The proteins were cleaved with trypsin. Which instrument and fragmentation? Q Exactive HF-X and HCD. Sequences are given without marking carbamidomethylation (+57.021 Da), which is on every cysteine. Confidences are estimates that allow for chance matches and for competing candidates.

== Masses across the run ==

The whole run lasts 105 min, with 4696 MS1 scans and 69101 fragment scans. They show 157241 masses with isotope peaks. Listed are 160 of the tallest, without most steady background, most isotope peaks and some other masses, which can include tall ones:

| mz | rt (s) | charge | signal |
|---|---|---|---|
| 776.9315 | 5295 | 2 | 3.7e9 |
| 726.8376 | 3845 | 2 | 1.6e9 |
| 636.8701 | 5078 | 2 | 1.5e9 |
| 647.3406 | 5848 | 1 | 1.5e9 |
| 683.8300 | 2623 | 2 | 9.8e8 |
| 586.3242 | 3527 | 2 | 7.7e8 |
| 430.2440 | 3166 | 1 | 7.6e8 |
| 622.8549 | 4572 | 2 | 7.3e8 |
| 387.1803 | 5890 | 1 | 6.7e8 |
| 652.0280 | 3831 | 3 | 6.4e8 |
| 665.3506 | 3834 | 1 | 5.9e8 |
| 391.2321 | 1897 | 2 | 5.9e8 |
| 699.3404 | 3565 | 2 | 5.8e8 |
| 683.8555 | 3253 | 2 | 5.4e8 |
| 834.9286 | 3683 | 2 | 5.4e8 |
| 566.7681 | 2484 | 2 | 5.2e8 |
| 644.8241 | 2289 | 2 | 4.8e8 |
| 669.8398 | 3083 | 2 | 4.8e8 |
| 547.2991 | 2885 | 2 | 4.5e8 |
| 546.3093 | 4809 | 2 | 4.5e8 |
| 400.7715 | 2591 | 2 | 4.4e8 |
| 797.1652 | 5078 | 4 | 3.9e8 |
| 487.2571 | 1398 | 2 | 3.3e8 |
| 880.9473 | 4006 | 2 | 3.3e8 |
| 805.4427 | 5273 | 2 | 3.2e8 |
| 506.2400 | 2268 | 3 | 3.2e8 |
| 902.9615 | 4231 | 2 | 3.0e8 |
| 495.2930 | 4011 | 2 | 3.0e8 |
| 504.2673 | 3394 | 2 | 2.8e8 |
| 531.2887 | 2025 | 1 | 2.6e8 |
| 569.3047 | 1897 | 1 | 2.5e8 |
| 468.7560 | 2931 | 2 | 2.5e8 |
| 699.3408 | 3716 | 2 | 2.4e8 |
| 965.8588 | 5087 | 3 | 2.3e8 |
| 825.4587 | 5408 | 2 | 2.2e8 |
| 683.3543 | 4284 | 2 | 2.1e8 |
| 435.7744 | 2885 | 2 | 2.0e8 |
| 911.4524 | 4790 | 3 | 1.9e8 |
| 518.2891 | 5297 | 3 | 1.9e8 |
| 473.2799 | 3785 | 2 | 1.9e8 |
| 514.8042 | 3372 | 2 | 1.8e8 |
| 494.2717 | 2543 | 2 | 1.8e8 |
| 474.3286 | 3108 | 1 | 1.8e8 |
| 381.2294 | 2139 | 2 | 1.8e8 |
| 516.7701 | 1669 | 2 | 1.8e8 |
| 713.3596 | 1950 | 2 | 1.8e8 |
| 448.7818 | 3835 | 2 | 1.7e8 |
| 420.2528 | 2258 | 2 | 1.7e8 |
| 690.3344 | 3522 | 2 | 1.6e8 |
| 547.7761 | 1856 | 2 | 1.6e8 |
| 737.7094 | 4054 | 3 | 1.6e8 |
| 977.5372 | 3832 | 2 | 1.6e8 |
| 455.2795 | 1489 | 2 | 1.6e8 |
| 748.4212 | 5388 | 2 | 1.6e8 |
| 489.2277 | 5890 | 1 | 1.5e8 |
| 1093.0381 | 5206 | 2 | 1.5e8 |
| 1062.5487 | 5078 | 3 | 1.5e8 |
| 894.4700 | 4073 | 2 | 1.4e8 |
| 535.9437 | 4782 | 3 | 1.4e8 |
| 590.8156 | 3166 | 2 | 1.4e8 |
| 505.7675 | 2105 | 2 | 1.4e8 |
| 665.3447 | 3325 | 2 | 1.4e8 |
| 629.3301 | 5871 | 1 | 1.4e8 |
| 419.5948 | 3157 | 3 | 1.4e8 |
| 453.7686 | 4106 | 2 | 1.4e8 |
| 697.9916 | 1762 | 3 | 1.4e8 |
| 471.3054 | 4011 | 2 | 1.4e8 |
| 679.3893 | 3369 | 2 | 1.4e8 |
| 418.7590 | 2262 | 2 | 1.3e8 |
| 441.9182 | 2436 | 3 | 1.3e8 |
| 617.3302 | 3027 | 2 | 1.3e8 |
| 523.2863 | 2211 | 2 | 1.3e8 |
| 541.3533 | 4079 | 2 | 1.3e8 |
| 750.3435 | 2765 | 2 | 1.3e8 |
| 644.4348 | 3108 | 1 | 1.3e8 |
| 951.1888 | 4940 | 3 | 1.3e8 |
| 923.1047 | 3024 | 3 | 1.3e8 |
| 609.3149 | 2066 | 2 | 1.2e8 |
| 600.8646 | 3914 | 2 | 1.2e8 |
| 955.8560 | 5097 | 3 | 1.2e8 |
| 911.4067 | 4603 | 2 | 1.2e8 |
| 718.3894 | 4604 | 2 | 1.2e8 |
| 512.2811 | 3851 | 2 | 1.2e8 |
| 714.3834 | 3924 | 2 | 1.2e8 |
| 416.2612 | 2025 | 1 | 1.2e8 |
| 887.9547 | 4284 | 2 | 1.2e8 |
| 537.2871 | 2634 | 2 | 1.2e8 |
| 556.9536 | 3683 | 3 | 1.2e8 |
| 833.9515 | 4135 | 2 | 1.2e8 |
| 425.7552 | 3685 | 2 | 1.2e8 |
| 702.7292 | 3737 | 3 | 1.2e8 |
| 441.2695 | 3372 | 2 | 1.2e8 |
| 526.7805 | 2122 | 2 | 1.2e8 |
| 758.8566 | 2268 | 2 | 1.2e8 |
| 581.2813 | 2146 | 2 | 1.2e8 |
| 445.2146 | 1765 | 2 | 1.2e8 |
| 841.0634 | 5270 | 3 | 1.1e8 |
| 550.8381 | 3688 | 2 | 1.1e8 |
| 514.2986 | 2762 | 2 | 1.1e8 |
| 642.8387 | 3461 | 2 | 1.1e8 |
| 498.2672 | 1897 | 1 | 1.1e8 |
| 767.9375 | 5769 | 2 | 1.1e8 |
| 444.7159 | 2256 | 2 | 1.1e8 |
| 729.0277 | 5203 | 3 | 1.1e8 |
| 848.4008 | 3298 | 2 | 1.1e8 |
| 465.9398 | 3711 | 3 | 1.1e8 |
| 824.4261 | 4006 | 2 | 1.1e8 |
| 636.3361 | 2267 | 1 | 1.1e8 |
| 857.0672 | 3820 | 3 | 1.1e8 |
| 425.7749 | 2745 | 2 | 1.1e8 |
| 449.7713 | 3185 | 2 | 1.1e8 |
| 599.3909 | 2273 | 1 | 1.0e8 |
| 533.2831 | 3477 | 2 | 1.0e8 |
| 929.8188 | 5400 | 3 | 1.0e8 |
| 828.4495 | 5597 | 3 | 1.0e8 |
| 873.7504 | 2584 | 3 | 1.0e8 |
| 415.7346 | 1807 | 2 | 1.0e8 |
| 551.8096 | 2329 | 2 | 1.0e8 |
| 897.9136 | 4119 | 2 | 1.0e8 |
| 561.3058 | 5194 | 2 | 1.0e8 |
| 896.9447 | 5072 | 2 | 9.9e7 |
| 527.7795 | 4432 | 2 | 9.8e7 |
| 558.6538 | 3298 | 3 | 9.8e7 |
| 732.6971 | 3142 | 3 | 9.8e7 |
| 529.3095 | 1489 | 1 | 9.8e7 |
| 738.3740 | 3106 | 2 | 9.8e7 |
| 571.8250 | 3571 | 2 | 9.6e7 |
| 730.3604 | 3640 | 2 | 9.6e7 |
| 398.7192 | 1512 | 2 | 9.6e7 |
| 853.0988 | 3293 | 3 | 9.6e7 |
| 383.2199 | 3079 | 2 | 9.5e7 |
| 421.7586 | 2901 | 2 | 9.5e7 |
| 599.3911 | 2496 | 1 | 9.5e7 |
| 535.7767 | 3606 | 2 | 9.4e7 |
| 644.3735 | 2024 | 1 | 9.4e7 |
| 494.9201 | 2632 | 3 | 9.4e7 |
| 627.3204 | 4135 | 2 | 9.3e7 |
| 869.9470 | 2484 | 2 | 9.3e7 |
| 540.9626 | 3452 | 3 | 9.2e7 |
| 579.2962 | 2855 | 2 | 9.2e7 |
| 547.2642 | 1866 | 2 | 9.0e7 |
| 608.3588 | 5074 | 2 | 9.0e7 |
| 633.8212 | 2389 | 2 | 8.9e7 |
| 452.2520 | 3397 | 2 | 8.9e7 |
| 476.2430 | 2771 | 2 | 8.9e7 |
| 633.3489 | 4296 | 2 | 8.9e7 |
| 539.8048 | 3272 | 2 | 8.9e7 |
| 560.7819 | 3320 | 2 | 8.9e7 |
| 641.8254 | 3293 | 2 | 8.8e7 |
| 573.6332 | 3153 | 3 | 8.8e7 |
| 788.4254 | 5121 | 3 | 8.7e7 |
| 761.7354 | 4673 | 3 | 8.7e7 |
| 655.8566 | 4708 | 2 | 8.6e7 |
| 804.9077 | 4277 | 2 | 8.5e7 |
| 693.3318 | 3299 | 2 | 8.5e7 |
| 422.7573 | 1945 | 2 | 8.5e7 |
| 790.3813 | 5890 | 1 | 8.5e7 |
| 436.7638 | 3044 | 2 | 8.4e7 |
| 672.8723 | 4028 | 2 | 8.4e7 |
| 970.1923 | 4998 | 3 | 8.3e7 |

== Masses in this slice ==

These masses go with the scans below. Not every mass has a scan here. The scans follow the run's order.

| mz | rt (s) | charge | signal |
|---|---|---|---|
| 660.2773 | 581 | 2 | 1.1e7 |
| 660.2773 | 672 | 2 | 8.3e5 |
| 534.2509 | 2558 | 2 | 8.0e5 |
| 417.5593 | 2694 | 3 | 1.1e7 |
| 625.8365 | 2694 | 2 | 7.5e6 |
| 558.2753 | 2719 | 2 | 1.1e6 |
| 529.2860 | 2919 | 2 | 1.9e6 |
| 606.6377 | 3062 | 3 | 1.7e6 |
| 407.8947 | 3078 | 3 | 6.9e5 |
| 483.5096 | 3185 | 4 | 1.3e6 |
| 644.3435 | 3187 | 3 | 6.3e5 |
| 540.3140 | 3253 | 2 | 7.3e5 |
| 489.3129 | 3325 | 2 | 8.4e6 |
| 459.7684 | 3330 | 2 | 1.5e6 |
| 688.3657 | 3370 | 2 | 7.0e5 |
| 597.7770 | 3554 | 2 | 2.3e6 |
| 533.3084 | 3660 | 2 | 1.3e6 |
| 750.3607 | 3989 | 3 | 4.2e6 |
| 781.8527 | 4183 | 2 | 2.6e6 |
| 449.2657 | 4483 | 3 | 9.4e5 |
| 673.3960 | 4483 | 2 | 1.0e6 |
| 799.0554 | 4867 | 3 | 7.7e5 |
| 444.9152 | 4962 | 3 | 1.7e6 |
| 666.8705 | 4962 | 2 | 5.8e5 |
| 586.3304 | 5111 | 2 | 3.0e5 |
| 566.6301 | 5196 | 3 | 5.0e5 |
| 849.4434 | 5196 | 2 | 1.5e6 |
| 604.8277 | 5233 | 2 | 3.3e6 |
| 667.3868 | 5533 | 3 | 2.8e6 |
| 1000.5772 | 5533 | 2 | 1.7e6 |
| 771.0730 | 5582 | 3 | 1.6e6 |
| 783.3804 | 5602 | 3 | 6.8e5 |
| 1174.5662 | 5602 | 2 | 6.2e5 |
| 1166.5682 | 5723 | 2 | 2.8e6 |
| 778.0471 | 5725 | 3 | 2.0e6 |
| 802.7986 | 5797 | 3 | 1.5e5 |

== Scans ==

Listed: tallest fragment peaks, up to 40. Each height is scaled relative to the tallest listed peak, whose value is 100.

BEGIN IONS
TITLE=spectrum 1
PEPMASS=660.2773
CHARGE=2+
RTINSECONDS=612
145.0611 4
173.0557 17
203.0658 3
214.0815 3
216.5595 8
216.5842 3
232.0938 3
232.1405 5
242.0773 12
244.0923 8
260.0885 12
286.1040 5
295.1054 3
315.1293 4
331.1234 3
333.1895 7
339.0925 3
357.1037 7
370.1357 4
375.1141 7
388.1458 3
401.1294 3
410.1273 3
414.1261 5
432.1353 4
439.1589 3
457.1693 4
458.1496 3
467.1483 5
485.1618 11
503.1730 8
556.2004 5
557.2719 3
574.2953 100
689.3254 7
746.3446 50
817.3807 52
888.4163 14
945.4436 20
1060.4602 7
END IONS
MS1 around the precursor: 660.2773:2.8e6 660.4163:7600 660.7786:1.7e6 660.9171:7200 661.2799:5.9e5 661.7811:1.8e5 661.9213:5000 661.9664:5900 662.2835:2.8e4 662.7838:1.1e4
Peak annotations:
* 145.0611 = a2
* 173.0557 = b2
* 203.0658 = SD internal
* 232.0938 = a3
* 232.1405 = y2
* 242.0773 = b3-H2O
* 244.0923 = DGA internal
* 260.0885 = b3
* 286.1040 = GDP[Oxidation] internal
* 315.1293 = DGAA internal
* 331.1234 = SDGA internal
* 333.1895 = y3
* 357.1037 = b4-H2O
* 375.1141 = b4
* 414.1261 = b5-H2O
* 432.1353 = b5
* 485.1618 = b6-H2O
* 503.1730 = b6
* 556.2004 = b7-H2O
* 557.2719 = y6-NH3
* 574.2953 = y6
* 689.3254 = y7
* 746.3446 = y8
* 817.3807 = y9
* 888.4163 = y10
* 945.4436 = y11
* 1060.4602 = y12
Leading candidate: DGSDGAAGDP[Oxidation]GATGR - 0.70; else other - 0.30

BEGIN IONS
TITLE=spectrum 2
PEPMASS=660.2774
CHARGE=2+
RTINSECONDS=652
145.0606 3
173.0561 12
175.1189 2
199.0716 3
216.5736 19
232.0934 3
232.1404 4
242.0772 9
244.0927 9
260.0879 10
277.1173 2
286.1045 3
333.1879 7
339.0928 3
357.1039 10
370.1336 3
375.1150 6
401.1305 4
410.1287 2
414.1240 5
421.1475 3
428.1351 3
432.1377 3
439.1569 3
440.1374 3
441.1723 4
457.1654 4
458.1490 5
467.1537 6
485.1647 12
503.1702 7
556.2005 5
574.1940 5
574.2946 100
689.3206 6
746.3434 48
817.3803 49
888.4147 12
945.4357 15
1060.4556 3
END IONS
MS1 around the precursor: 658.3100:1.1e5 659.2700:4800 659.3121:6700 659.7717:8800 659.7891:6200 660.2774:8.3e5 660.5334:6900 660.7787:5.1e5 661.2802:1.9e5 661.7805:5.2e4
Peak annotations:
* 145.0606 = a2
* 173.0561 = b2
* 175.1189 = y1
* 232.0934 = a3
* 232.1404 = y2
* 242.0772 = b3-H2O
* 244.0927 = DGA internal
* 260.0879 = b3
* 286.1045 = GDP[Oxidation] internal
* 333.1879 = y3
* 357.1039 = b4-H2O
* 375.1150 = b4
* 414.1240 = b5-H2O
* 432.1377 = b5
* 485.1647 = b6-H2O
* 503.1702 = b6
* 556.2005 = b7-H2O
* 574.2946 = y6
* 689.3206 = y7
* 746.3434 = y8
* 817.3803 = y9
* 888.4147 = y10
* 945.4357 = y11
* 1060.4556 = y12
Leading candidate: DGSDGAAGDP[Oxidation]GATGR - 0.70; else other - 0.30

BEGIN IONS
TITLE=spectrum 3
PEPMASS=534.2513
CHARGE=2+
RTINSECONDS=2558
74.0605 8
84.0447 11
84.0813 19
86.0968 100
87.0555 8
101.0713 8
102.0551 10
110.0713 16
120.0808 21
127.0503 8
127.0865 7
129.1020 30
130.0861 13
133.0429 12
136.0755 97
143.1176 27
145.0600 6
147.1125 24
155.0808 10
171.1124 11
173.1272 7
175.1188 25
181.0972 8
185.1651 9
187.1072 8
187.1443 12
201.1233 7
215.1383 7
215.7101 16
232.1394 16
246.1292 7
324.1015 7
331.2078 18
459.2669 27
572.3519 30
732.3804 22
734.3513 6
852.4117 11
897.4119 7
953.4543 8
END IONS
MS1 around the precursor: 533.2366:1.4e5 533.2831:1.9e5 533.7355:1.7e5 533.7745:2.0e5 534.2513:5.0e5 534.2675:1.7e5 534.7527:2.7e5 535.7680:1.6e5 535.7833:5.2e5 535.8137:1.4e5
Peak annotations:
* 84.0447 = imm. Q-NH3
* 86.0968 = imm. L/I
* 101.0713 = imm. Q
* 133.0429 = imm. C(cam)
* 136.0755 = imm. Y
* 145.0600 = a2
* 175.1188 = y1
* 232.1394 = y2
* 324.1015 = YC internal
* 331.2078 = y3
* 459.2669 = y4
* 572.3519 = y5
* 732.3804 = y6
Leading candidate: GDYCIQVGR - 0.99

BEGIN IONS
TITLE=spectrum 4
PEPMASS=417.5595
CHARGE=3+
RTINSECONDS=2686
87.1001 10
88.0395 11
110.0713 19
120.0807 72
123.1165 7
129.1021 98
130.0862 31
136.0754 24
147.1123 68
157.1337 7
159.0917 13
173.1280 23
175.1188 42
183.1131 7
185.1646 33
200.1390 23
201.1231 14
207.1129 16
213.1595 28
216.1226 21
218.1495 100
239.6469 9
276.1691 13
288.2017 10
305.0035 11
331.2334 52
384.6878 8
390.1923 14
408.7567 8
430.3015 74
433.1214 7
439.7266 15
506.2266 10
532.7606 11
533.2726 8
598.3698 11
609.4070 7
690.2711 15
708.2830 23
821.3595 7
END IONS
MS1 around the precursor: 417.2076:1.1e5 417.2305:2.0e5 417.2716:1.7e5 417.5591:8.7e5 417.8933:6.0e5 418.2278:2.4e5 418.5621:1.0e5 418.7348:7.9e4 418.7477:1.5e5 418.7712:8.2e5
Peak annotations:
* 88.0395 = imm. D
* 120.0807 = imm. F
* 129.1021 = y1-H2O
* 130.0862 = y1-NH3
* 147.1123 = y1
* 185.1646 = IV-CO internal
* 200.1390 = y2-H2O
* 201.1231 = y2-NH3
* 213.1595 = IV internal
* 218.1495 = y2
* 276.1691 = b2
* 331.2334 = y3
* 430.3015 = y4
* 433.1214 = DDDS internal
* 506.2266 = b4
* 690.2711 = b6-H2O
* 708.2830 = b6
* 821.3595 = b7
Leading candidate: FKDDDSIVIAK - 0.99

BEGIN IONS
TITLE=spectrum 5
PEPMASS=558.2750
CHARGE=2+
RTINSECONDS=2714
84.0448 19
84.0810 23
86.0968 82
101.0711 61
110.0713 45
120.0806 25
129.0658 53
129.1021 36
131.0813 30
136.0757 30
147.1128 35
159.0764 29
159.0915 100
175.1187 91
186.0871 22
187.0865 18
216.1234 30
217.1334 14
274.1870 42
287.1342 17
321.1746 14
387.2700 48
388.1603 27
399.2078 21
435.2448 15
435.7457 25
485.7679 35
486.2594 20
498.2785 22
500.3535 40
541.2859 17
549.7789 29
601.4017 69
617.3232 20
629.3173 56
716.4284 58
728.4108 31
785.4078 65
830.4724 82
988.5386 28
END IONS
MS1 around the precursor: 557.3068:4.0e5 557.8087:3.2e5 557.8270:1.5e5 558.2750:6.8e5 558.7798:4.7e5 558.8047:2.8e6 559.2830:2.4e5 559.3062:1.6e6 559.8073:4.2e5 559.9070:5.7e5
Peak annotations:
* 110.0713 = imm. H
* 159.0915 = imm. W
* 175.1187 = y1
* 388.1603 = b4
* 399.2078 = y3
* 498.2785 = y4
* 629.3173 = y5
* 785.4078 = y7
Leading candidate: SGWGVMVSHR - 0.99

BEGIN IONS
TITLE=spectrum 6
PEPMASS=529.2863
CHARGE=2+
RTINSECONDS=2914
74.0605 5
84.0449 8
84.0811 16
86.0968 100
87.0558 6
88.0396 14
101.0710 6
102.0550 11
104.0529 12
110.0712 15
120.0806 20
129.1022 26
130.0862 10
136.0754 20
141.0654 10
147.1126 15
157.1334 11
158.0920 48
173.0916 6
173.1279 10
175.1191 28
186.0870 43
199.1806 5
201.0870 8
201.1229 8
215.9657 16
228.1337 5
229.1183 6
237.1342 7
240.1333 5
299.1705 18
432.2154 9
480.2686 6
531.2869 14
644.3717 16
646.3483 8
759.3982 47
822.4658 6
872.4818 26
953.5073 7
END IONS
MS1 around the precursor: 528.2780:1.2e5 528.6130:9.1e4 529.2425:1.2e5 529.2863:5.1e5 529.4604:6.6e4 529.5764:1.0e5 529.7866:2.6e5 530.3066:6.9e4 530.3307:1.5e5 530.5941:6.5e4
Peak annotations:
* 84.0449 = imm. E-H2O
* 86.0968 = imm. L/I
* 87.0558 = a1
* 88.0396 = imm. D
* 101.0710 = imm. Q
* 102.0550 = imm. E
* 158.0920 = a2
* 175.1191 = y1
* 186.0870 = b2
* 201.1229 = ID-CO internal
* 228.1337 = VQ internal
* 229.1183 = ID internal
* 299.1705 = b3
* 432.2154 = y3
* 531.2869 = y4
* 644.3717 = y5
* 759.3982 = y6
* 872.4818 = y7
Leading candidate: NAIDLVQER - 0.99

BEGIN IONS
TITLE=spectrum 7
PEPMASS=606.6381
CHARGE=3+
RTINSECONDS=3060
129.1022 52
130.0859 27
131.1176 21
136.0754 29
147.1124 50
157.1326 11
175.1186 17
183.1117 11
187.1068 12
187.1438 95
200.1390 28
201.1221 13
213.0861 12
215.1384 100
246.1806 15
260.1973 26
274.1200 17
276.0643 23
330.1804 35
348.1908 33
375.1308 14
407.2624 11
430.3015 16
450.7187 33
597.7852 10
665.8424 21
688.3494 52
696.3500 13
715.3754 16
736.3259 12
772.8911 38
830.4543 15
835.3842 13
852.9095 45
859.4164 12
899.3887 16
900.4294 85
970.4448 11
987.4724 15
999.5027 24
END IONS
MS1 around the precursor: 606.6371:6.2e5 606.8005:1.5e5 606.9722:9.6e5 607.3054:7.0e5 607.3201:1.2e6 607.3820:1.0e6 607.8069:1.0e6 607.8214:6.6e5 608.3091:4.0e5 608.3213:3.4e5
Peak annotations:
* 129.1022 = y1-H2O
* 130.0859 = y1-NH3
* 147.1124 = y1
* 246.1806 = y2
* 274.1200 = b2
* 375.1308 = CDV internal
* 430.3015 = y4
* 665.8424 = y13++
* 715.3754 = y14++
* 772.8911 = y15++
* 830.4543 = y8
* 852.9095 = y16++
Leading candidate: ICDVAEGDKADVDLAVK - 0.99

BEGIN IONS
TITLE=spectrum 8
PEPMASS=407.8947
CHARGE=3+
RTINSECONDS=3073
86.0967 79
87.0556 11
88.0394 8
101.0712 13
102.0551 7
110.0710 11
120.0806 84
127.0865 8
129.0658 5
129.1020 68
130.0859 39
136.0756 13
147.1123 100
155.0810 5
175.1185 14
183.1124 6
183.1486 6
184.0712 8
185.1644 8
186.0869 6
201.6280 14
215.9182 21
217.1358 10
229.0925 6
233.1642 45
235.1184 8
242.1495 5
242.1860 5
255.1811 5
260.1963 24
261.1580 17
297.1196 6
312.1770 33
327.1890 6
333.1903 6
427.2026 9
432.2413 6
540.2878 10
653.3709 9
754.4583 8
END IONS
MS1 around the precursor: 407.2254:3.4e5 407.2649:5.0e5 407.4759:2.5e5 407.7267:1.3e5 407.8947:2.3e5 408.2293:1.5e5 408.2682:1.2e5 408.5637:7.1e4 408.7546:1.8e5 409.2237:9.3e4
Peak annotations:
* 86.0967 = imm. L/I
* 87.0556 = a1
* 88.0394 = imm. D
* 101.0712 = imm. Q
* 110.0710 = imm. H
* 175.1185 = y1
* 229.0925 = b2
* 312.1770 = y2
* 327.1890 = y5++
* 427.2026 = y3
* 432.2413 = y7-NH3++
* 540.2878 = y4
* 653.3709 = y5
Leading candidate: NNLQVLIDHR - 0.85; else other - 0.15

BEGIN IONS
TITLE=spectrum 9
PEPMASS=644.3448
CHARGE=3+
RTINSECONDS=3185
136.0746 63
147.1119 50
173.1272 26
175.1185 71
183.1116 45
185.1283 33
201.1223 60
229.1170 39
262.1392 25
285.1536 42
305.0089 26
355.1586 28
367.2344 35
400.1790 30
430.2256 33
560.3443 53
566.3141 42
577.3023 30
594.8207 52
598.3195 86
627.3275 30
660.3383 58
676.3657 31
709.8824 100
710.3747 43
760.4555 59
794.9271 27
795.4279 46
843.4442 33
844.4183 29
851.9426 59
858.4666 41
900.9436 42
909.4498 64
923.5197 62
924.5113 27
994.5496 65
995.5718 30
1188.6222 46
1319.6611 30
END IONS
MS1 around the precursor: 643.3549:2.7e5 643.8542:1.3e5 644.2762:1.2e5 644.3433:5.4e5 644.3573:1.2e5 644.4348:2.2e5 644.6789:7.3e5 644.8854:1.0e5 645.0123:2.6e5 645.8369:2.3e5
Peak annotations:
* 136.0746 = imm. Y
* 147.1119 = y1
* 201.1223 = a2
* 229.1170 = b2
* 285.1536 = NGL internal
* 400.1790 = b4
* 560.3443 = y5
* 566.3141 = y10++
* 594.8207 = y11++
* 660.3383 = y12++
* 709.8824 = y13++
* 760.4555 = y7
* 794.9271 = y15++
* 795.4279 = y15++ isotope
* 843.4442 = y16-NH3++
* 851.9426 = y16++
* 900.9436 = y17-NH3++
* 909.4498 = y17++
* 923.5197 = y8
* 994.5496 = y9
* 1188.6222 = y11
* 1319.6611 = y12
Leading candidate: LDNGLVMGHAYTVTGVRK - 0.99

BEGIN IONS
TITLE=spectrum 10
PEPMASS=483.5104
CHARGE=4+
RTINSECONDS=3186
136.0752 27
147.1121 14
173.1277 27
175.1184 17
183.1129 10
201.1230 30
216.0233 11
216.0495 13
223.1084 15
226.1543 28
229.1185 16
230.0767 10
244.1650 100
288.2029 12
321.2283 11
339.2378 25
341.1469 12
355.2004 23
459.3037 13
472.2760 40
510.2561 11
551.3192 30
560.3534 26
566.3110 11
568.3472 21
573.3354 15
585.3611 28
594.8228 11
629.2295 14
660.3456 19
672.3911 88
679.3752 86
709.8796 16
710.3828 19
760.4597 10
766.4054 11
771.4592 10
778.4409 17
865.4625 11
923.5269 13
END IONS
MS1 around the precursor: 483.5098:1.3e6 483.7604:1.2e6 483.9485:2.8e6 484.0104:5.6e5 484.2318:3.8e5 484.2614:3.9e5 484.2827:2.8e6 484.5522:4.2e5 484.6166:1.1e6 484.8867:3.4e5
Same neutral mass as scan 9, at another charge and at about the same time. Shared peaks include that scan's y1, y5, y7, y8, y10++, y11++, y12++ and y13++.
Peak annotations:
* 136.0752 = imm. Y
* 147.1121 = y1
* 201.1230 = a2
* 229.1185 = b2
* 459.3037 = y4
* 560.3534 = y5
* 566.3110 = y10++
* 594.8228 = y11++
* 660.3456 = y12++
* 709.8796 = y13++
* 710.3828 = y13++ isotope
* 760.4597 = y7
* 923.5269 = y8
Leading candidate: LDNGLVMGHAYTVTGVRK - 0.99
Further peaks fit a co-eluting peptide: KPLPDQVSIVEPK (3+, m/z 483.95): b2 226.1543, y2 244.1650, b3 339.2378, y4 472.2760, b5 551.3192, y5 585.3611, y6 672.3911, b6 679.3752, y7 771.4592, b7 778.4409

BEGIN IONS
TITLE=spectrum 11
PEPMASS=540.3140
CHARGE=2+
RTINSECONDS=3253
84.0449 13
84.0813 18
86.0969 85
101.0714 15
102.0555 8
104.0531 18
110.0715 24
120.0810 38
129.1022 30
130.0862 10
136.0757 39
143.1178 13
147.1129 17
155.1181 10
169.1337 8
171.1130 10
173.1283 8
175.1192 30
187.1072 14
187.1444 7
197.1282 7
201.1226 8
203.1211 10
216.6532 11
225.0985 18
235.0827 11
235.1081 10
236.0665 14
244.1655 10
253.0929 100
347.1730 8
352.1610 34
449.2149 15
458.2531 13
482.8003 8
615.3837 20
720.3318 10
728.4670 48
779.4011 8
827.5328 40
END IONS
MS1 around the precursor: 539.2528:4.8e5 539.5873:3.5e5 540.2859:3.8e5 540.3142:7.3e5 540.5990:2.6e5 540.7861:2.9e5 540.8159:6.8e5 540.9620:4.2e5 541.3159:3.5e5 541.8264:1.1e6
Peak annotations:
* 84.0449 = imm. E-H2O
* 86.0969 = imm. L/I
* 102.0555 = imm. E
* 110.0715 = imm. H
* 175.1192 = y1
* 225.0985 = a2
* 235.0827 = b2-H2O
* 253.0929 = b2
* 352.1610 = b3
* 482.8003 = y8++
* 615.3837 = y5
* 728.4670 = y6
* 827.5328 = y7
Leading candidate: DHVIVEVLR - 0.99

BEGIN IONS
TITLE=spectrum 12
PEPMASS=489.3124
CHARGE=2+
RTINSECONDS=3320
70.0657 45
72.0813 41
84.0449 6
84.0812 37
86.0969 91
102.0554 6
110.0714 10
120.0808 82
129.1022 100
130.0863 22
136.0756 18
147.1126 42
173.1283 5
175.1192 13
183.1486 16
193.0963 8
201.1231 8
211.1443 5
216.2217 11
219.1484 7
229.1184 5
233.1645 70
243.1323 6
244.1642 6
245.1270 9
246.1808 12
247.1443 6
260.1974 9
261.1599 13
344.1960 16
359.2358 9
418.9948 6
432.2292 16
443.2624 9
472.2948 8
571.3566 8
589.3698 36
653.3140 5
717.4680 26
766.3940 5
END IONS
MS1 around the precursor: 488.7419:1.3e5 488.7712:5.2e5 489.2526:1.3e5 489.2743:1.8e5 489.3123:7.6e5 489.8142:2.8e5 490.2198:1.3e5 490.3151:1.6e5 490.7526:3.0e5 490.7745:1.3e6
Peak annotations:
* 70.0657 = imm. P
* 72.0813 = imm. V
* 84.0812 = imm. K-NH3
* 86.0969 = imm. L/I
* 120.0808 = imm. F
* 129.1022 = y1-H2O
* 130.0863 = y1-NH3
* 147.1126 = y1
* 219.1484 = FV-CO internal
* 233.1645 = a2
* 245.1270 = PF internal
* 246.1808 = y2
* 247.1443 = FV internal
* 261.1599 = b2
* 344.1960 = PFV internal
* 359.2358 = y6++
* 443.2624 = PFVV internal
* 472.2948 = KPFV internal
* 589.3698 = y5
* 717.4680 = y6
Leading candidate: FIKPFVVK - 0.99

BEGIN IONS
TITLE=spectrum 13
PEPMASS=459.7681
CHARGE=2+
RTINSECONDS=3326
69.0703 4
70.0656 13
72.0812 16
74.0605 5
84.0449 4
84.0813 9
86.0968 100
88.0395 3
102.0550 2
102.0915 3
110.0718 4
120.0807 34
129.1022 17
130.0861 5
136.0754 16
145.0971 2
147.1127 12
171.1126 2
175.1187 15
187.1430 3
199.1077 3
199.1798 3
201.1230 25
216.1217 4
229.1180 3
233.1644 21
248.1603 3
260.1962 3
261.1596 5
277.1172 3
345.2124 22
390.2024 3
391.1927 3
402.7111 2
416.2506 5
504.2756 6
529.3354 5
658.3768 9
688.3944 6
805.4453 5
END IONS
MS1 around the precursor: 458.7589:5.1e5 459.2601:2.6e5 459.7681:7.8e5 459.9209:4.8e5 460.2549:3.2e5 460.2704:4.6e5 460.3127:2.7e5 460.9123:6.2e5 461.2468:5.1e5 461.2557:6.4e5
Peak annotations:
* 70.0656 = imm. P
* 74.0605 = imm. T
* 84.0449 = imm. E-H2O
* 84.0813 = imm. K-NH3
* 86.0968 = imm. L/I
* 102.0550 = imm. E
* 120.0807 = imm. F
* 129.1022 = y1-H2O
* 130.0861 = y1-NH3
* 147.1127 = y1
* 171.1126 = PT-CO internal
* 199.1077 = PT internal
* 233.1644 = a2
* 248.1603 = y2
* 261.1596 = b2
* 277.1172 = FE internal
* 345.2124 = y3
* 390.2024 = b3
* 416.2506 = y4
* 529.3354 = y5
* 658.3768 = y6
* 805.4453 = y7
Leading candidate: IFELAPTK - 0.99

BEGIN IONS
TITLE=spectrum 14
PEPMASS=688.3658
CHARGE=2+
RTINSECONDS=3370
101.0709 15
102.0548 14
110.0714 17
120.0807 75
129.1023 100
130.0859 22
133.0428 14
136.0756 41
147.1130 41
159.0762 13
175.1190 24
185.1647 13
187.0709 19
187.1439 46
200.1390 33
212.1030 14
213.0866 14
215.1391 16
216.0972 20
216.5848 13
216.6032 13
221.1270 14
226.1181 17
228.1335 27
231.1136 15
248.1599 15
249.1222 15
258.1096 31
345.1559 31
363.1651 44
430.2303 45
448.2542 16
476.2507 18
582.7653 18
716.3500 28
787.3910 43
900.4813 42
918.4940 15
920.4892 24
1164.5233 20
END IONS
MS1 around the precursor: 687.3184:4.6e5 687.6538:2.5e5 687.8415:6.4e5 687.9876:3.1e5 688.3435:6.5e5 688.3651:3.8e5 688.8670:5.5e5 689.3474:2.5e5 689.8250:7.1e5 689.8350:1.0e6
Peak annotations:
* 120.0807 = imm. F
* 129.1023 = y1-H2O
* 130.0859 = y1-NH3
* 147.1130 = y1
* 159.0762 = DA-CO internal
* 187.0709 = DA internal
* 200.1390 = y2-H2O
* 212.1030 = NP internal
* 213.0866 = PD internal
* 216.0972 = TN internal
* 221.1270 = a2
* 228.1335 = NI internal
* 231.1136 = b2-H2O
* 249.1222 = b2
* 345.1559 = b3-H2O
* 363.1651 = b3
* 430.2303 = y4
* 448.2542 = a4
* 476.2507 = b4
* 716.3500 = y7
* 787.3910 = y8
* 900.4813 = y9
Leading candidate: FTNIIATANPDAK - 0.99

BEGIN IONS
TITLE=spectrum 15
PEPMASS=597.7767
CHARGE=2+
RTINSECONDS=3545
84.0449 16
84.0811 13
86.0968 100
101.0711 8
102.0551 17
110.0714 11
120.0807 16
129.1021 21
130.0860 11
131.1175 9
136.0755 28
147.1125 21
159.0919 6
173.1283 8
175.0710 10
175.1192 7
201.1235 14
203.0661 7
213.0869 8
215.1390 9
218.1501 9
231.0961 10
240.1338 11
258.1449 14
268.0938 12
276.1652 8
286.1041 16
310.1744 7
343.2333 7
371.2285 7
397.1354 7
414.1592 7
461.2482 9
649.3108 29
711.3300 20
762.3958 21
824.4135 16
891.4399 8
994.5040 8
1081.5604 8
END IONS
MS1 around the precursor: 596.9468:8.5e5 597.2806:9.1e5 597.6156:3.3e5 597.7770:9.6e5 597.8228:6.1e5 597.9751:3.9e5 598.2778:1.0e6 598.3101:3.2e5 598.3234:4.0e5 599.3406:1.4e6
Peak annotations:
* 84.0449 = imm. E-H2O
* 84.0811 = imm. K-NH3
* 86.0968 = imm. L/I
* 102.0551 = imm. E
* 129.1021 = y1-H2O
* 130.0860 = y1-NH3
* 147.1125 = y1
* 159.0919 = imm. W
* 175.0710 = a2
* 201.1235 = y2-NH3
* 203.0661 = b2
* 213.0869 = TE-H2O internal
* 218.1501 = y2
* 231.0961 = TE internal
* 286.1041 = b3-H2O
* 461.2482 = y4
* 649.3108 = y6
* 762.3958 = y7
* 891.4399 = y8
Leading candidate: DSTELGMGWAK - 0.99

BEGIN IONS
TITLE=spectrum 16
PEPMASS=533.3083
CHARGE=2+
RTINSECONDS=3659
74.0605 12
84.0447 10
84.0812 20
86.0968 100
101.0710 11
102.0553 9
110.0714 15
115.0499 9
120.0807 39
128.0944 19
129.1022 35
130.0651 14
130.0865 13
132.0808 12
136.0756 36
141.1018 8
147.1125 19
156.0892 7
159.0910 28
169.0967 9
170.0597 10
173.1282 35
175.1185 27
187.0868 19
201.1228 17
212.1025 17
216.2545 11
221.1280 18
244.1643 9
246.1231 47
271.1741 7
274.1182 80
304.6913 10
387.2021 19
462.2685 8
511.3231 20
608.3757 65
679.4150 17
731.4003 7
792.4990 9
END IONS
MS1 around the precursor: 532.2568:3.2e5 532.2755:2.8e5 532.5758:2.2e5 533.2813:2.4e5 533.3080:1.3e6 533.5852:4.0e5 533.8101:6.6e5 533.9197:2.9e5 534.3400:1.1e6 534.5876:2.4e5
Peak annotations:
* 84.0812 = imm. K-NH3
* 86.0968 = imm. L/I
* 129.1022 = y1-H2O
* 130.0865 = y1-NH3
* 141.1018 = AP-CO internal
* 147.1125 = y1
* 159.0910 = imm. W
* 169.0967 = AP internal
* 246.1231 = a2
* 274.1182 = b2
* 304.6913 = y6++
* 387.2021 = b3
* 462.2685 = PPPAV internal
* 511.3231 = y5
* 608.3757 = y6
* 679.4150 = y7
* 792.4990 = y8
Leading candidate: SWLAPPPAVK - 0.99

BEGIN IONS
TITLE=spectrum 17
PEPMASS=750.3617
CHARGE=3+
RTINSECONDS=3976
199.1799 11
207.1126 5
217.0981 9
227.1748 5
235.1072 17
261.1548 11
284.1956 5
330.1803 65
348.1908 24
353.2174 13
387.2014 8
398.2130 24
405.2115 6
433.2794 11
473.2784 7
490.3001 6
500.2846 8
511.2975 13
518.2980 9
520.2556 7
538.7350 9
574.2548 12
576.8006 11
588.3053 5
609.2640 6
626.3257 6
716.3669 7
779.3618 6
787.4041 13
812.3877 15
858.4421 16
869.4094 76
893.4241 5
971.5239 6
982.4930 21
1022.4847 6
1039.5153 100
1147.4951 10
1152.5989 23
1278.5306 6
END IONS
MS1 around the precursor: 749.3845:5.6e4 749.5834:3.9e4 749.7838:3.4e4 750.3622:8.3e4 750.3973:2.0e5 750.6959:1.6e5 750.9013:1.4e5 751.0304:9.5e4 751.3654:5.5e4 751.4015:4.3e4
Peak annotations:
* 473.2784 = y4
* 538.7350 = b10++
* 574.2548 = b11++
* 588.3053 = y5
* 716.3669 = y6
* 787.4041 = y7
* 858.4421 = y8
* 971.5239 = y9
* 1147.4951 = b11
* 1278.5306 = b12
Leading candidate: ADRDEASPYAAMLAAQDVAQR - 0.90
Further peaks fit a co-eluting peptide: FSLIGIGGEDIHNK (2+, m/z 750.40): b2 235.1072, y2 261.1548, b3 348.1908, y3 398.2130, y4 511.2975, b5 518.2980, y5 626.3257, y7 812.3877, y8 869.4094, y9 982.4930, y10 1039.5153, y11 1152.5989

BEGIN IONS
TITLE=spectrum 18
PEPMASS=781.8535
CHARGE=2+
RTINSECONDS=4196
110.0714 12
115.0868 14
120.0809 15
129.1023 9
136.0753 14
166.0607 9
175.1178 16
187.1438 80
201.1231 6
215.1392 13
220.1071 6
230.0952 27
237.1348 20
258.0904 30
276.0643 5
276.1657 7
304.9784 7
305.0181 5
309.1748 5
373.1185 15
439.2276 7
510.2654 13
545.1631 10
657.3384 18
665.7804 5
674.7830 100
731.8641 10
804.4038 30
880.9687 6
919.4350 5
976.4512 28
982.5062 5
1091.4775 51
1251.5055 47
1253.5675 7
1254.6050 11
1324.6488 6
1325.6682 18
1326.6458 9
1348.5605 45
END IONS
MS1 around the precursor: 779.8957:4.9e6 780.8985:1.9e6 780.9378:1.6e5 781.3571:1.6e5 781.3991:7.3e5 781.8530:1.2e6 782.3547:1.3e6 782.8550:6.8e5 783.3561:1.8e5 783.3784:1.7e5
Peak annotations:
* 120.0809 = imm. F
* 136.0753 = imm. Y
* 175.1178 = y1
* 187.1438 = a2
* 215.1392 = b2
* 230.0952 = PC-CO internal
* 258.0904 = PC internal
* 276.0643 = CD internal
* 276.1657 = y2
* 373.1185 = PCD internal
* 439.2276 = y3
* 510.2654 = y4
* 545.1631 = PCDGD internal
* 657.3384 = y5
* 665.7804 = y11-H2O++
* 674.7830 = y11++
* 804.4038 = y6
* 919.4350 = y7
* 976.4512 = y8
* 1091.4775 = y9
* 1251.5055 = y10
* 1348.5605 = y11
Leading candidate: TIPCDGDFFAYTR - 0.99

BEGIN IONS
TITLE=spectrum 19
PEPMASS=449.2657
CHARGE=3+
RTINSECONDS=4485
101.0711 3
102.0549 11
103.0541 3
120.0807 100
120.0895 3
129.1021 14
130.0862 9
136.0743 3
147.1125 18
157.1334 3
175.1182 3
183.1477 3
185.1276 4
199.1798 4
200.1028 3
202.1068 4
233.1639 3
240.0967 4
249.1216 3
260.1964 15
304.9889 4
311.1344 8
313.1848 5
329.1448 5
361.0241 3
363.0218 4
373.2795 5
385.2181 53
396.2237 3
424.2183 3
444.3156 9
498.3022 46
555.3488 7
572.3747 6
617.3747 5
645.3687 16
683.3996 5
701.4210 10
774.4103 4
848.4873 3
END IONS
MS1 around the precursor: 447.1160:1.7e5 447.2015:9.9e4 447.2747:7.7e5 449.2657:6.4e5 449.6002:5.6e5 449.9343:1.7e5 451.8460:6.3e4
Peak annotations:
* 101.0711 = imm. Q
* 102.0549 = imm. E
* 120.0807 = imm. F
* 129.1021 = y1-H2O
* 130.0862 = y1-NH3
* 147.1125 = y1
* 157.1334 = AI-CO internal
* 185.1276 = AI internal
* 200.1028 = QA internal
* 260.1964 = y2
* 311.1344 = EQA-H2O internal
* 313.1848 = QAI internal
* 329.1448 = EQA internal
* 373.2795 = y3
* 385.2181 = b3
* 444.3156 = y4
* 498.3022 = b4
* 555.3488 = y5-NH3
* 572.3747 = y5
* 617.3747 = a5
* 645.3687 = b5
* 683.3996 = y6-H2O
* 701.4210 = y6
* 774.4103 = b6
* 848.4873 = y7
Leading candidate: RLDIFEQAILK - 0.99

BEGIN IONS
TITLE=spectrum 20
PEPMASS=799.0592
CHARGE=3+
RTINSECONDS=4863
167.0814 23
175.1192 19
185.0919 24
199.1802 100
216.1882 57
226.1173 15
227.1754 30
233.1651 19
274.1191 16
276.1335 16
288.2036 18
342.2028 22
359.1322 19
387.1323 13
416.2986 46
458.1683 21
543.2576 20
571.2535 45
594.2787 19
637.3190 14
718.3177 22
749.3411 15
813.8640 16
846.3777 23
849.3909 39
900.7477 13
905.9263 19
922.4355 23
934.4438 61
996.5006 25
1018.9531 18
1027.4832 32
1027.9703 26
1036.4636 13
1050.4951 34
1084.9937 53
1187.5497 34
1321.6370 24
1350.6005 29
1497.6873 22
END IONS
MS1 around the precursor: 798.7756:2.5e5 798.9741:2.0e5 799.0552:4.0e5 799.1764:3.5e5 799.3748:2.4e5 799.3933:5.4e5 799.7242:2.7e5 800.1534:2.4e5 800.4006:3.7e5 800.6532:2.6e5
Peak annotations:
* 175.1192 = y1
* 199.1802 = a2
* 227.1754 = b2
* 342.2028 = b3
* 359.1322 = DWG internal
* 594.2787 = y9++
* 749.3411 = y11++
* 813.8640 = y12++
* 849.3909 = y13++
* 905.9263 = y14++
* 922.4355 = y7
* 934.4438 = y15++
* 1018.9531 = y16-NH3++
* 1027.4832 = y16++
* 1050.4951 = y8
* 1084.9937 = y17++
* 1187.5497 = y9
* 1350.6005 = y10
* 1497.6873 = y11
Leading candidate: LIDWGLAEFYHQNQEYNVR - 0.90

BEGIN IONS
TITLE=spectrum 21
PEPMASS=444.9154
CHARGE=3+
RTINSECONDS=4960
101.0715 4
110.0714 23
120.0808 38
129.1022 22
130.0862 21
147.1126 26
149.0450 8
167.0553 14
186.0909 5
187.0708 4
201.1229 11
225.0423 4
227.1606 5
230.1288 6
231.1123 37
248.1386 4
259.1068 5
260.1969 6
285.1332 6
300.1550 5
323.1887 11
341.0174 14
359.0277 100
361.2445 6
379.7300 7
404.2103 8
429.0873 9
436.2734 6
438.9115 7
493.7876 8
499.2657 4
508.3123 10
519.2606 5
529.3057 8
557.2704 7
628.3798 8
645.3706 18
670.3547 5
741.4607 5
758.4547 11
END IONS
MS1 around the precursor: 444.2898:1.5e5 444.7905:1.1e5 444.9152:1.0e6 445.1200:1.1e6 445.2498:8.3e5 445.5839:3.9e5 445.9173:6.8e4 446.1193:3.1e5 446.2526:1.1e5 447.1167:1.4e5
Peak annotations:
* 101.0715 = a1
* 110.0714 = imm. H
* 120.0808 = imm. F
* 129.1022 = y1-H2O
* 130.0862 = y1-NH3
* 147.1126 = y1
* 187.0708 = AD internal
* 248.1386 = a2
* 259.1068 = b2-NH3
* 260.1969 = y2
* 285.1332 = HF internal
* 300.1550 = ADI internal
* 323.1887 = y5++
* 361.2445 = y3
* 379.7300 = y6++
* 404.2103 = b7-H2O++
* 436.2734 = y7++
* 438.9115 = precursor-H2O+++
* 493.7876 = y8++
* 499.2657 = LHFT internal
* 508.3123 = y4
* 529.3057 = y9++
* 557.2704 = b5-H2O
* 645.3706 = y5
* 670.3547 = b6-H2O
* 758.4547 = y6
Leading candidate: QFADILHFTLK - 0.99

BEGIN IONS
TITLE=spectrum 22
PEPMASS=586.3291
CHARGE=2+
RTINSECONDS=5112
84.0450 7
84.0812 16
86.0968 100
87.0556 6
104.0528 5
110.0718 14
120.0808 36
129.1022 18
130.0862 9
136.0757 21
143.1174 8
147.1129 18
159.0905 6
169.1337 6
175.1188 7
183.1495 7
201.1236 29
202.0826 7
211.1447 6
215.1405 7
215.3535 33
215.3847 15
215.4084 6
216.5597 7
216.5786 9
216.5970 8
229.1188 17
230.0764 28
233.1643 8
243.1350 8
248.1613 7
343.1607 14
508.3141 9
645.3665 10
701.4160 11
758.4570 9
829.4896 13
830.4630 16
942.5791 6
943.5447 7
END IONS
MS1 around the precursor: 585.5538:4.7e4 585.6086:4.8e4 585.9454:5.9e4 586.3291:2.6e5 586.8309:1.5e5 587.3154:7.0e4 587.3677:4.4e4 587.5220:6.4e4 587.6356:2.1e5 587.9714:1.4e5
Peak annotations:
* 84.0812 = imm. K-NH3
* 86.0968 = imm. L/I
* 87.0556 = a1
* 110.0718 = imm. H
* 120.0808 = imm. F
* 129.1022 = y1-H2O
* 130.0862 = y1-NH3
* 147.1129 = y1
* 201.1236 = DL-CO internal
* 202.0826 = a2
* 215.1405 = LT internal
* 229.1188 = DL internal
* 230.0764 = b2
* 248.1613 = y2
* 343.1607 = b3
* 508.3141 = y4
* 645.3665 = y5
* 758.4570 = y6
* 829.4896 = y7
* 942.5791 = y8
Leading candidate: NDLALHFLTK - 0.99

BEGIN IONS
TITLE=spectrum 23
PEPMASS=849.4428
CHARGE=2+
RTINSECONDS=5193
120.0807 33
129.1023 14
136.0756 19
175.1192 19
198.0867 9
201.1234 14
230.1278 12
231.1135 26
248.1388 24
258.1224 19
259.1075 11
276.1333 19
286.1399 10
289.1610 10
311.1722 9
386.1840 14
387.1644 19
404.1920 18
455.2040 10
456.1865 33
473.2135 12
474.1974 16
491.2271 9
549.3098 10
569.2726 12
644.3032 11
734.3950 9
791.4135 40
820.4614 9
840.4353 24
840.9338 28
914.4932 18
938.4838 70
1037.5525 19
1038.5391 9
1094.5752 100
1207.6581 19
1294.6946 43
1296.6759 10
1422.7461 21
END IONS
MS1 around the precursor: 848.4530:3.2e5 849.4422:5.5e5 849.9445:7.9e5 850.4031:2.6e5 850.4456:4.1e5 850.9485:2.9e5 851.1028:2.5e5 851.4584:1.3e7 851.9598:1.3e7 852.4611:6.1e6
Peak annotations:
* 120.0807 = imm. F
* 175.1192 = y1
* 201.1234 = SL internal
* 248.1388 = a2
* 258.1224 = b2-H2O
* 259.1075 = b2-NH3
* 276.1333 = b2
* 289.1610 = y2
* 386.1840 = b3-H2O
* 387.1644 = b3-NH3
* 404.1920 = b3
* 473.2135 = b4-H2O
* 474.1974 = b4-NH3
* 491.2271 = b4
* 549.3098 = y4
* 644.3032 = b6-NH3
* 734.3950 = y6
* 791.4135 = y7
* 840.4353 = precursor-H2O++
* 840.9338 = precursor-NH3++
* 938.4838 = y8
* 1037.5525 = y9
* 1094.5752 = y10
* 1207.6581 = y11
* 1294.6946 = y12
* 1422.7461 = y13
Leading candidate: QFQSLGVFGNAFLNR - 0.99

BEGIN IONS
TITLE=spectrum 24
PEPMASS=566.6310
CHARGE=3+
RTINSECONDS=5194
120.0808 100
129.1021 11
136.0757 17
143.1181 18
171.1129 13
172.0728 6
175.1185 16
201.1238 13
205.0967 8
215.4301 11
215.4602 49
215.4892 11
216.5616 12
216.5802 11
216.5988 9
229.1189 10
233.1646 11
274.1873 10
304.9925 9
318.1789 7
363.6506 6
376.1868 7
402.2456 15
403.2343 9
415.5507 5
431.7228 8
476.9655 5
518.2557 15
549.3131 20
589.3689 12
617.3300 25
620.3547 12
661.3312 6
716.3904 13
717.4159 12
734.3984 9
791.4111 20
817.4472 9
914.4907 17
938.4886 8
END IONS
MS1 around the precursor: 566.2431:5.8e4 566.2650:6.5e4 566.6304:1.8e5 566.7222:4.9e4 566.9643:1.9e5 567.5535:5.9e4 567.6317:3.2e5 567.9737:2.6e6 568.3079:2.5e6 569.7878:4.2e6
Same neutral mass as scan 23, in a different charge state and at about the same time. Recurring here: scan 23's y1, y4, y6, y7 and y8.
Peak annotations:
* 120.0808 = imm. F
* 175.1185 = y1
* 402.2456 = y3
* 549.3131 = y4
* 620.3547 = y5
* 661.3312 = b6
* 734.3984 = y6
* 791.4111 = y7
* 938.4886 = y8
Leading candidate: QFQSLGVFGNAFLNR - 0.99

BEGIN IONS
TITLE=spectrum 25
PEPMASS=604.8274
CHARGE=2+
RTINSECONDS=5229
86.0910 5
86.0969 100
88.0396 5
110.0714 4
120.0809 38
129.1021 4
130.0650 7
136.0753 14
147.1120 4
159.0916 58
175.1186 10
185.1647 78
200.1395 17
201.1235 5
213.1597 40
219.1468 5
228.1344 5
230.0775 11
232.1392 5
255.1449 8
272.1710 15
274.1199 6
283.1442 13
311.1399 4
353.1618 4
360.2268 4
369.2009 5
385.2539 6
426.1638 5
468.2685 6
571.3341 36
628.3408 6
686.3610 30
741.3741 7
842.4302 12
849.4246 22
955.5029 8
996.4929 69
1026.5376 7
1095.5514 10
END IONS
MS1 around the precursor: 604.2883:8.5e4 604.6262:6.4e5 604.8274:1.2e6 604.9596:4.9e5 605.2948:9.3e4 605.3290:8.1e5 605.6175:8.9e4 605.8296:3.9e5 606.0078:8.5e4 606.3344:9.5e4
Peak annotations:
* 86.0969 = imm. L/I
* 88.0396 = imm. D
* 120.0809 = imm. F
* 136.0753 = imm. Y
* 159.0916 = imm. W
* 175.1186 = y1
* 185.1647 = a2
* 213.1597 = b2
* 255.1449 = y2-NH3
* 272.1710 = y2
* 283.1442 = FY-CO internal
* 311.1399 = FY internal
* 360.2268 = b3
* 385.2539 = y3
* 426.1638 = FYD internal
* 571.3341 = y4
* 686.3610 = y5
* 849.4246 = y6
* 996.4929 = y7
* 1095.5514 = y8
Leading candidate: IVFYDWLPR - 0.99
Further peaks fit a co-eluting peptide: DNWPSWALTSWVHGR (3+, m/z 604.63): b2 230.0775, y2 232.1392, y3 369.2009, y4 468.2685, y6 741.3741, y7 842.4302, y8 955.5029

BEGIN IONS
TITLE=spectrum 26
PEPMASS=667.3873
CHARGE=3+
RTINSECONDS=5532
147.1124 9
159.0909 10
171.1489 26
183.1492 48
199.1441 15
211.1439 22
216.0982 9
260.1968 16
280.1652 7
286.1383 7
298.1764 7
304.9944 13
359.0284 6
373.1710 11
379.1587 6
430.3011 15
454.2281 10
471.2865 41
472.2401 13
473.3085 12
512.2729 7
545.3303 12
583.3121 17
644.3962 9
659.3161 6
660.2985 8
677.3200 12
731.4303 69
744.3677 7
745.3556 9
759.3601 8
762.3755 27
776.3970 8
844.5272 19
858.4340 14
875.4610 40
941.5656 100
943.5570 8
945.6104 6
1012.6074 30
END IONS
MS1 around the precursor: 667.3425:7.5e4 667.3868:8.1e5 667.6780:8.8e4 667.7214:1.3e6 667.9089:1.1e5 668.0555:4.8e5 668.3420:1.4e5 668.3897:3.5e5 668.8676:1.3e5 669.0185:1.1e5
Peak annotations:
* 147.1124 = y1
* 171.1489 = a2
* 183.1492 = PI-CO internal
* 199.1441 = b2
* 211.1439 = PI internal
* 216.0982 = SQ internal
* 260.1968 = y2
* 280.1652 = PIS-H2O internal
* 286.1383 = VDA internal
* 298.1764 = PIS internal
* 373.1710 = SVDA internal
* 430.3011 = y4
* 471.2865 = y9++
* 512.2729 = PISVD internal
* 545.3303 = y5
* 583.3121 = PISVDA internal
* 644.3962 = y6
* 731.4303 = y7
* 744.3677 = b7-H2O
* 745.3556 = b7-NH3
* 762.3755 = b7
* 858.4340 = b8-NH3
* 875.4610 = b8
* 941.5656 = y9
* 1012.6074 = y10
Leading candidate: VVSQFSNLLAPISVDAVLK - 0.99

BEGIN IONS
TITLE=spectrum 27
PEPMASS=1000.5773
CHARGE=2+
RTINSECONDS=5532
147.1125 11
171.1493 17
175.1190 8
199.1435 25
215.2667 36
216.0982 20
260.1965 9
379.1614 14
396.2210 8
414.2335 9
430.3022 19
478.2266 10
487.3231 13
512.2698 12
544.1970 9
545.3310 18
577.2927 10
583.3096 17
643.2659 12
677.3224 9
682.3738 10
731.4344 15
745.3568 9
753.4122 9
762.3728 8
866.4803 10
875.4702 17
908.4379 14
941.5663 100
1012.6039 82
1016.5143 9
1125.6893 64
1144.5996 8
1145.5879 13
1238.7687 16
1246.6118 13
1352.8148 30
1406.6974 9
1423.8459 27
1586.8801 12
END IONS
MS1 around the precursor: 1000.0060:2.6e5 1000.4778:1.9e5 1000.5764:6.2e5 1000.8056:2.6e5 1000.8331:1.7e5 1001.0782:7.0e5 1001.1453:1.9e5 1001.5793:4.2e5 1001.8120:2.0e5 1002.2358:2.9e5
The same neutral mass as scan 26, at another charge and at about the same time. Recurring here: that scan's b8, y1, y2, y4, y5, y7, y9 and y10.
Peak annotations:
* 147.1125 = y1
* 171.1493 = a2
* 199.1435 = b2
* 216.0982 = SQ internal
* 260.1965 = y2
* 396.2210 = b4-H2O
* 414.2335 = b4
* 430.3022 = y4
* 512.2698 = PISVD internal
* 545.3310 = y5
* 583.3096 = PISVDA internal
* 731.4344 = y7
* 745.3568 = b7-NH3
* 762.3728 = b7
* 875.4702 = b8
* 941.5663 = y9
* 1012.6039 = y10
* 1125.6893 = y11
* 1238.7687 = y12
* 1352.8148 = y13
Leading candidate: VVSQFSNLLAPISVDAVLK - 0.99

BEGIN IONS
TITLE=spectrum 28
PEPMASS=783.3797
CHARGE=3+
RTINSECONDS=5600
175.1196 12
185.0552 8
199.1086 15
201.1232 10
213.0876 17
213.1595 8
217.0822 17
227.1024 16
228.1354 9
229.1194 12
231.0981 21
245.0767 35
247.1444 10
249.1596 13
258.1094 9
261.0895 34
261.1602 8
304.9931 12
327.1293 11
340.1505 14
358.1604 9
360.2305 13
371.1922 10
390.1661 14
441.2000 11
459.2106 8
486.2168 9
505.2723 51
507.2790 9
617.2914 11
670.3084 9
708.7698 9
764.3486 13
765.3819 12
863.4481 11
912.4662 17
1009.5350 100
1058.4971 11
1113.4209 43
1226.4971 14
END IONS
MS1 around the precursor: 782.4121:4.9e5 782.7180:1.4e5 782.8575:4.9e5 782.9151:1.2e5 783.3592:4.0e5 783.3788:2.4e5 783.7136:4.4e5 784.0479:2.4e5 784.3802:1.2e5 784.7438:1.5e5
Peak annotations:
* 247.1444 = b2
* 360.2305 = b3
* 390.1661 = PEY internal
* 505.2723 = y8++
* 617.2914 = PEYLN internal
* 1009.5350 = y8
* 1113.4209 = b9
* 1226.4971 = b10
Leading candidate: VFIM[Oxidation]DTCDDLIPEYLNFVK - 0.90

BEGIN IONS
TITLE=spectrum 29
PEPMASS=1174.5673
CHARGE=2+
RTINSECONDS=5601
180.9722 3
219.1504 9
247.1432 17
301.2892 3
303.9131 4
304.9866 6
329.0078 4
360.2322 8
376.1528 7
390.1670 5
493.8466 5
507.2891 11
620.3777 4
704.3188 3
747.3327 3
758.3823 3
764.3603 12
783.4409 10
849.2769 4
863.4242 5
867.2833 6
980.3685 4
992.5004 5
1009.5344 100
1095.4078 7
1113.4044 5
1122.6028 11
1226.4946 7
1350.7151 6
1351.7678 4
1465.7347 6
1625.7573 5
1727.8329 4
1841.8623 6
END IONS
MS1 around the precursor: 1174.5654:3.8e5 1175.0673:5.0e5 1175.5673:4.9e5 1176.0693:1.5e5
The same neutral mass as scan 28, in a different charge state and at about the same time. Shared peaks include that scan's b2, b3, b9, b10 and y8.
Peak annotations:
* 219.1504 = a2
* 247.1432 = b2
* 360.2322 = b3
* 376.1528 = IM[Oxidation]D internal
* 507.2891 = y4
* 620.3777 = y5
* 764.3603 = PEYLNF internal
* 783.4409 = y6
* 980.3685 = b8-H2O
* 992.5004 = y8-NH3
* 1009.5344 = y8
* 1095.4078 = b9-H2O
* 1113.4044 = b9
* 1122.6028 = y9
* 1226.4946 = b10
* 1350.7151 = y11
* 1465.7347 = y12
* 1625.7573 = y13
* 1841.8623 = b15
Leading candidate: VFIM[Oxidation]DTCDDLIPEYLNFVK - 0.99

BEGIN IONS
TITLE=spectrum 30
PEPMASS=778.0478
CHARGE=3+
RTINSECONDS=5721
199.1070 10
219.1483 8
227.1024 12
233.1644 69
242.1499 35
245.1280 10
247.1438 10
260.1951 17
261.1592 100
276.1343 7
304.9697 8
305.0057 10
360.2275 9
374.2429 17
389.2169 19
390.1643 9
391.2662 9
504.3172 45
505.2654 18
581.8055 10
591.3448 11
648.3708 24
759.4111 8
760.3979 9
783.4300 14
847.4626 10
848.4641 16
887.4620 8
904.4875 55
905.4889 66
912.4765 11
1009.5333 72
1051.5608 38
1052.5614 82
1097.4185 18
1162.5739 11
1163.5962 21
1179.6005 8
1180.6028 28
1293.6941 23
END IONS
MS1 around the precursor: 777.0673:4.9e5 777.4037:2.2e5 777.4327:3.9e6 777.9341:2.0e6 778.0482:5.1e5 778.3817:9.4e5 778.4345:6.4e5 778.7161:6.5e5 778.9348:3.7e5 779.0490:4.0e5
Relative to scan 28, this peptide measures about 16.00 Da lighter. Recurring here: scan 28's b2, b3, y8 and y8++. Moved by the same mass: scan 28's b9 to 1097.4185.
Peak annotations:
* 219.1483 = a2
* 247.1438 = b2
* 360.2275 = b3
* 505.2654 = y8++
* 783.4300 = y6
* 912.4765 = y7
* 1009.5333 = y8
* 1097.4185 = b9
Leading candidate: VFIMDTCDDLIPEYLNFVK - 0.90

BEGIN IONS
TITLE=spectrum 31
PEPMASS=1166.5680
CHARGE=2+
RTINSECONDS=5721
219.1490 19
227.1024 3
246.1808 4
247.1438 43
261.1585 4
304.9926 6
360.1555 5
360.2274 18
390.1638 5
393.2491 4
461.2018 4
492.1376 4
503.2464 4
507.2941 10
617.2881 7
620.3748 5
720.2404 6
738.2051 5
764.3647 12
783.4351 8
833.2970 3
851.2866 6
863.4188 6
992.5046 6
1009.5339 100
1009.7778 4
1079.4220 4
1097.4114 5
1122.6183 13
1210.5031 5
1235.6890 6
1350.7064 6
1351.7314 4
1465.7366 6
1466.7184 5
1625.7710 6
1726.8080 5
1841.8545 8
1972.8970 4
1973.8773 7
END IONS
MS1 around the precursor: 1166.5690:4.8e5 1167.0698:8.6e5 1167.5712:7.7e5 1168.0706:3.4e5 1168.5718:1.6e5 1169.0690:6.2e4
The same neutral mass as scan 30, in a different charge state and at about the same time. Shared peaks include scan 30's b2, b3, b9, y6 and y8.
Peak annotations:
* 219.1490 = a2
* 227.1024 = PE internal
* 246.1808 = y2
* 247.1438 = b2
* 261.1585 = FI internal
* 360.1555 = IMD internal
* 360.2274 = b3
* 390.1638 = PEY internal
* 393.2491 = y3
* 461.2018 = IMDT internal
* 492.1376 = DTCD internal
* 503.2464 = IPEY internal
* 507.2941 = y4
* 617.2881 = PEYLN internal
* 620.3748 = y5
* 783.4351 = y6
* 992.5046 = y8-NH3
* 1009.5339 = y8
* 1079.4220 = b9-H2O
* 1097.4114 = b9
* 1122.6183 = y9
* 1210.5031 = b10
* 1235.6890 = y10
* 1350.7064 = y11
* 1465.7366 = y12
* 1625.7710 = y13
* 1726.8080 = y14
* 1841.8545 = y15
* 1972.8970 = y16
Leading candidate: VFIMDTCDDLIPEYLNFVK - 0.99

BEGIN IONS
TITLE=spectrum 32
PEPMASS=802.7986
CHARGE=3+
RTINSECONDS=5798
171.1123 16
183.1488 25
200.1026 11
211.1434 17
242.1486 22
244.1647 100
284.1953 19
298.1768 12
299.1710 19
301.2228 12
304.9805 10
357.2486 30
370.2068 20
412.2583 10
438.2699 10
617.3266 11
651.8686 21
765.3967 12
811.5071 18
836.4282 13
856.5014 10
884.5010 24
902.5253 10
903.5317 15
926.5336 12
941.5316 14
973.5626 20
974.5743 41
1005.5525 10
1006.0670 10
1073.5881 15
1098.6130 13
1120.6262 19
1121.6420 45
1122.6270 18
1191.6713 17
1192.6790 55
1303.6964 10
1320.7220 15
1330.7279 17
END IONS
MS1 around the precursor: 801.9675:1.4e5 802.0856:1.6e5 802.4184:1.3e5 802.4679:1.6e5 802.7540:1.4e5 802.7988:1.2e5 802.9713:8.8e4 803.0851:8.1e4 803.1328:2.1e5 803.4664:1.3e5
Peak annotations:
* 183.1488 = a2
* 211.1434 = b2
* 284.1953 = GIL internal
* 298.1768 = b3
* 299.1710 = GIQ internal
* 357.2486 = y3
* 438.2699 = PGILG internal
* 811.5071 = y7
* 884.5010 = y17++
* 926.5336 = y8
* 1005.5525 = y19++
* 1073.5881 = y9
* 1098.6130 = y21++
* 1121.6420 = b22-H2O++
* 1330.7279 = y12
Leading candidate: PLSVELGPGILGSIFDGIQRPLK - 0.90

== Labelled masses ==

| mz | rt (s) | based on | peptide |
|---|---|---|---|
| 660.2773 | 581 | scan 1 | DGSDGAAGDP[Oxidation]GATGR (uncertain) |
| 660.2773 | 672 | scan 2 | DGSDGAAGDP[Oxidation]GATGR (uncertain) |
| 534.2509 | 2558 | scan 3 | GDYCIQVGR |
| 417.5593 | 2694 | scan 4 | FKDDDSIVIAK |
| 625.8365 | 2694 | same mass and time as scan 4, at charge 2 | FKDDDSIVIAK |
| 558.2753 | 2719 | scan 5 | SGWGVMVSHR |
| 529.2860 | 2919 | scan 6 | NAIDLVQER |
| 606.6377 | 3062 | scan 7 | ICDVAEGDKADVDLAVK |
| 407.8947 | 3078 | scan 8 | NNLQVLIDHR |
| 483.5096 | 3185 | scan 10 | LDNGLVMGHAYTVTGVRK |
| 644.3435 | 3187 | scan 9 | LDNGLVMGHAYTVTGVRK |
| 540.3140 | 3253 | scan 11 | DHVIVEVLR |
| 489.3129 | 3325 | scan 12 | FIKPFVVK |
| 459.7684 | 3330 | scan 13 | IFELAPTK |
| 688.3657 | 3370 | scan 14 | FTNIIATANPDAK |
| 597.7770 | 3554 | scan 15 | DSTELGMGWAK |
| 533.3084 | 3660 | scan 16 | SWLAPPPAVK |
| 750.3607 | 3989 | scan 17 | ADRDEASPYAAMLAAQDVAQR |
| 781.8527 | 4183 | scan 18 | TIPCDGDFFAYTR |
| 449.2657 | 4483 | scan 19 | RLDIFEQAILK |
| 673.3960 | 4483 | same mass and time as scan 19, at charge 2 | RLDIFEQAILK |
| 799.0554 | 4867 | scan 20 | LIDWGLAEFYHQNQEYNVR |
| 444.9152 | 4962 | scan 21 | QFADILHFTLK |
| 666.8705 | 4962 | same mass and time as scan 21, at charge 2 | QFADILHFTLK |
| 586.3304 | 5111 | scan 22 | NDLALHFLTK |
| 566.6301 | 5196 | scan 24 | QFQSLGVFGNAFLNR |
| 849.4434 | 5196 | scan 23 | QFQSLGVFGNAFLNR |
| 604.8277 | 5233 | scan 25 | IVFYDWLPR |
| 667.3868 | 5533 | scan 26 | VVSQFSNLLAPISVDAVLK |
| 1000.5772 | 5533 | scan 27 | VVSQFSNLLAPISVDAVLK |
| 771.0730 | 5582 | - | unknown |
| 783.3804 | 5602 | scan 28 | VFIM[Oxidation]DTCDDLIPEYLNFVK |
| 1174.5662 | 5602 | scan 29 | VFIM[Oxidation]DTCDDLIPEYLNFVK |
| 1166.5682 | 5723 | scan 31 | VFIMDTCDDLIPEYLNFVK |
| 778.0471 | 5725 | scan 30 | VFIMDTCDDLIPEYLNFVK |
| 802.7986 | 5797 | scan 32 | PLSVELGPGILGSIFDGIQRPLK |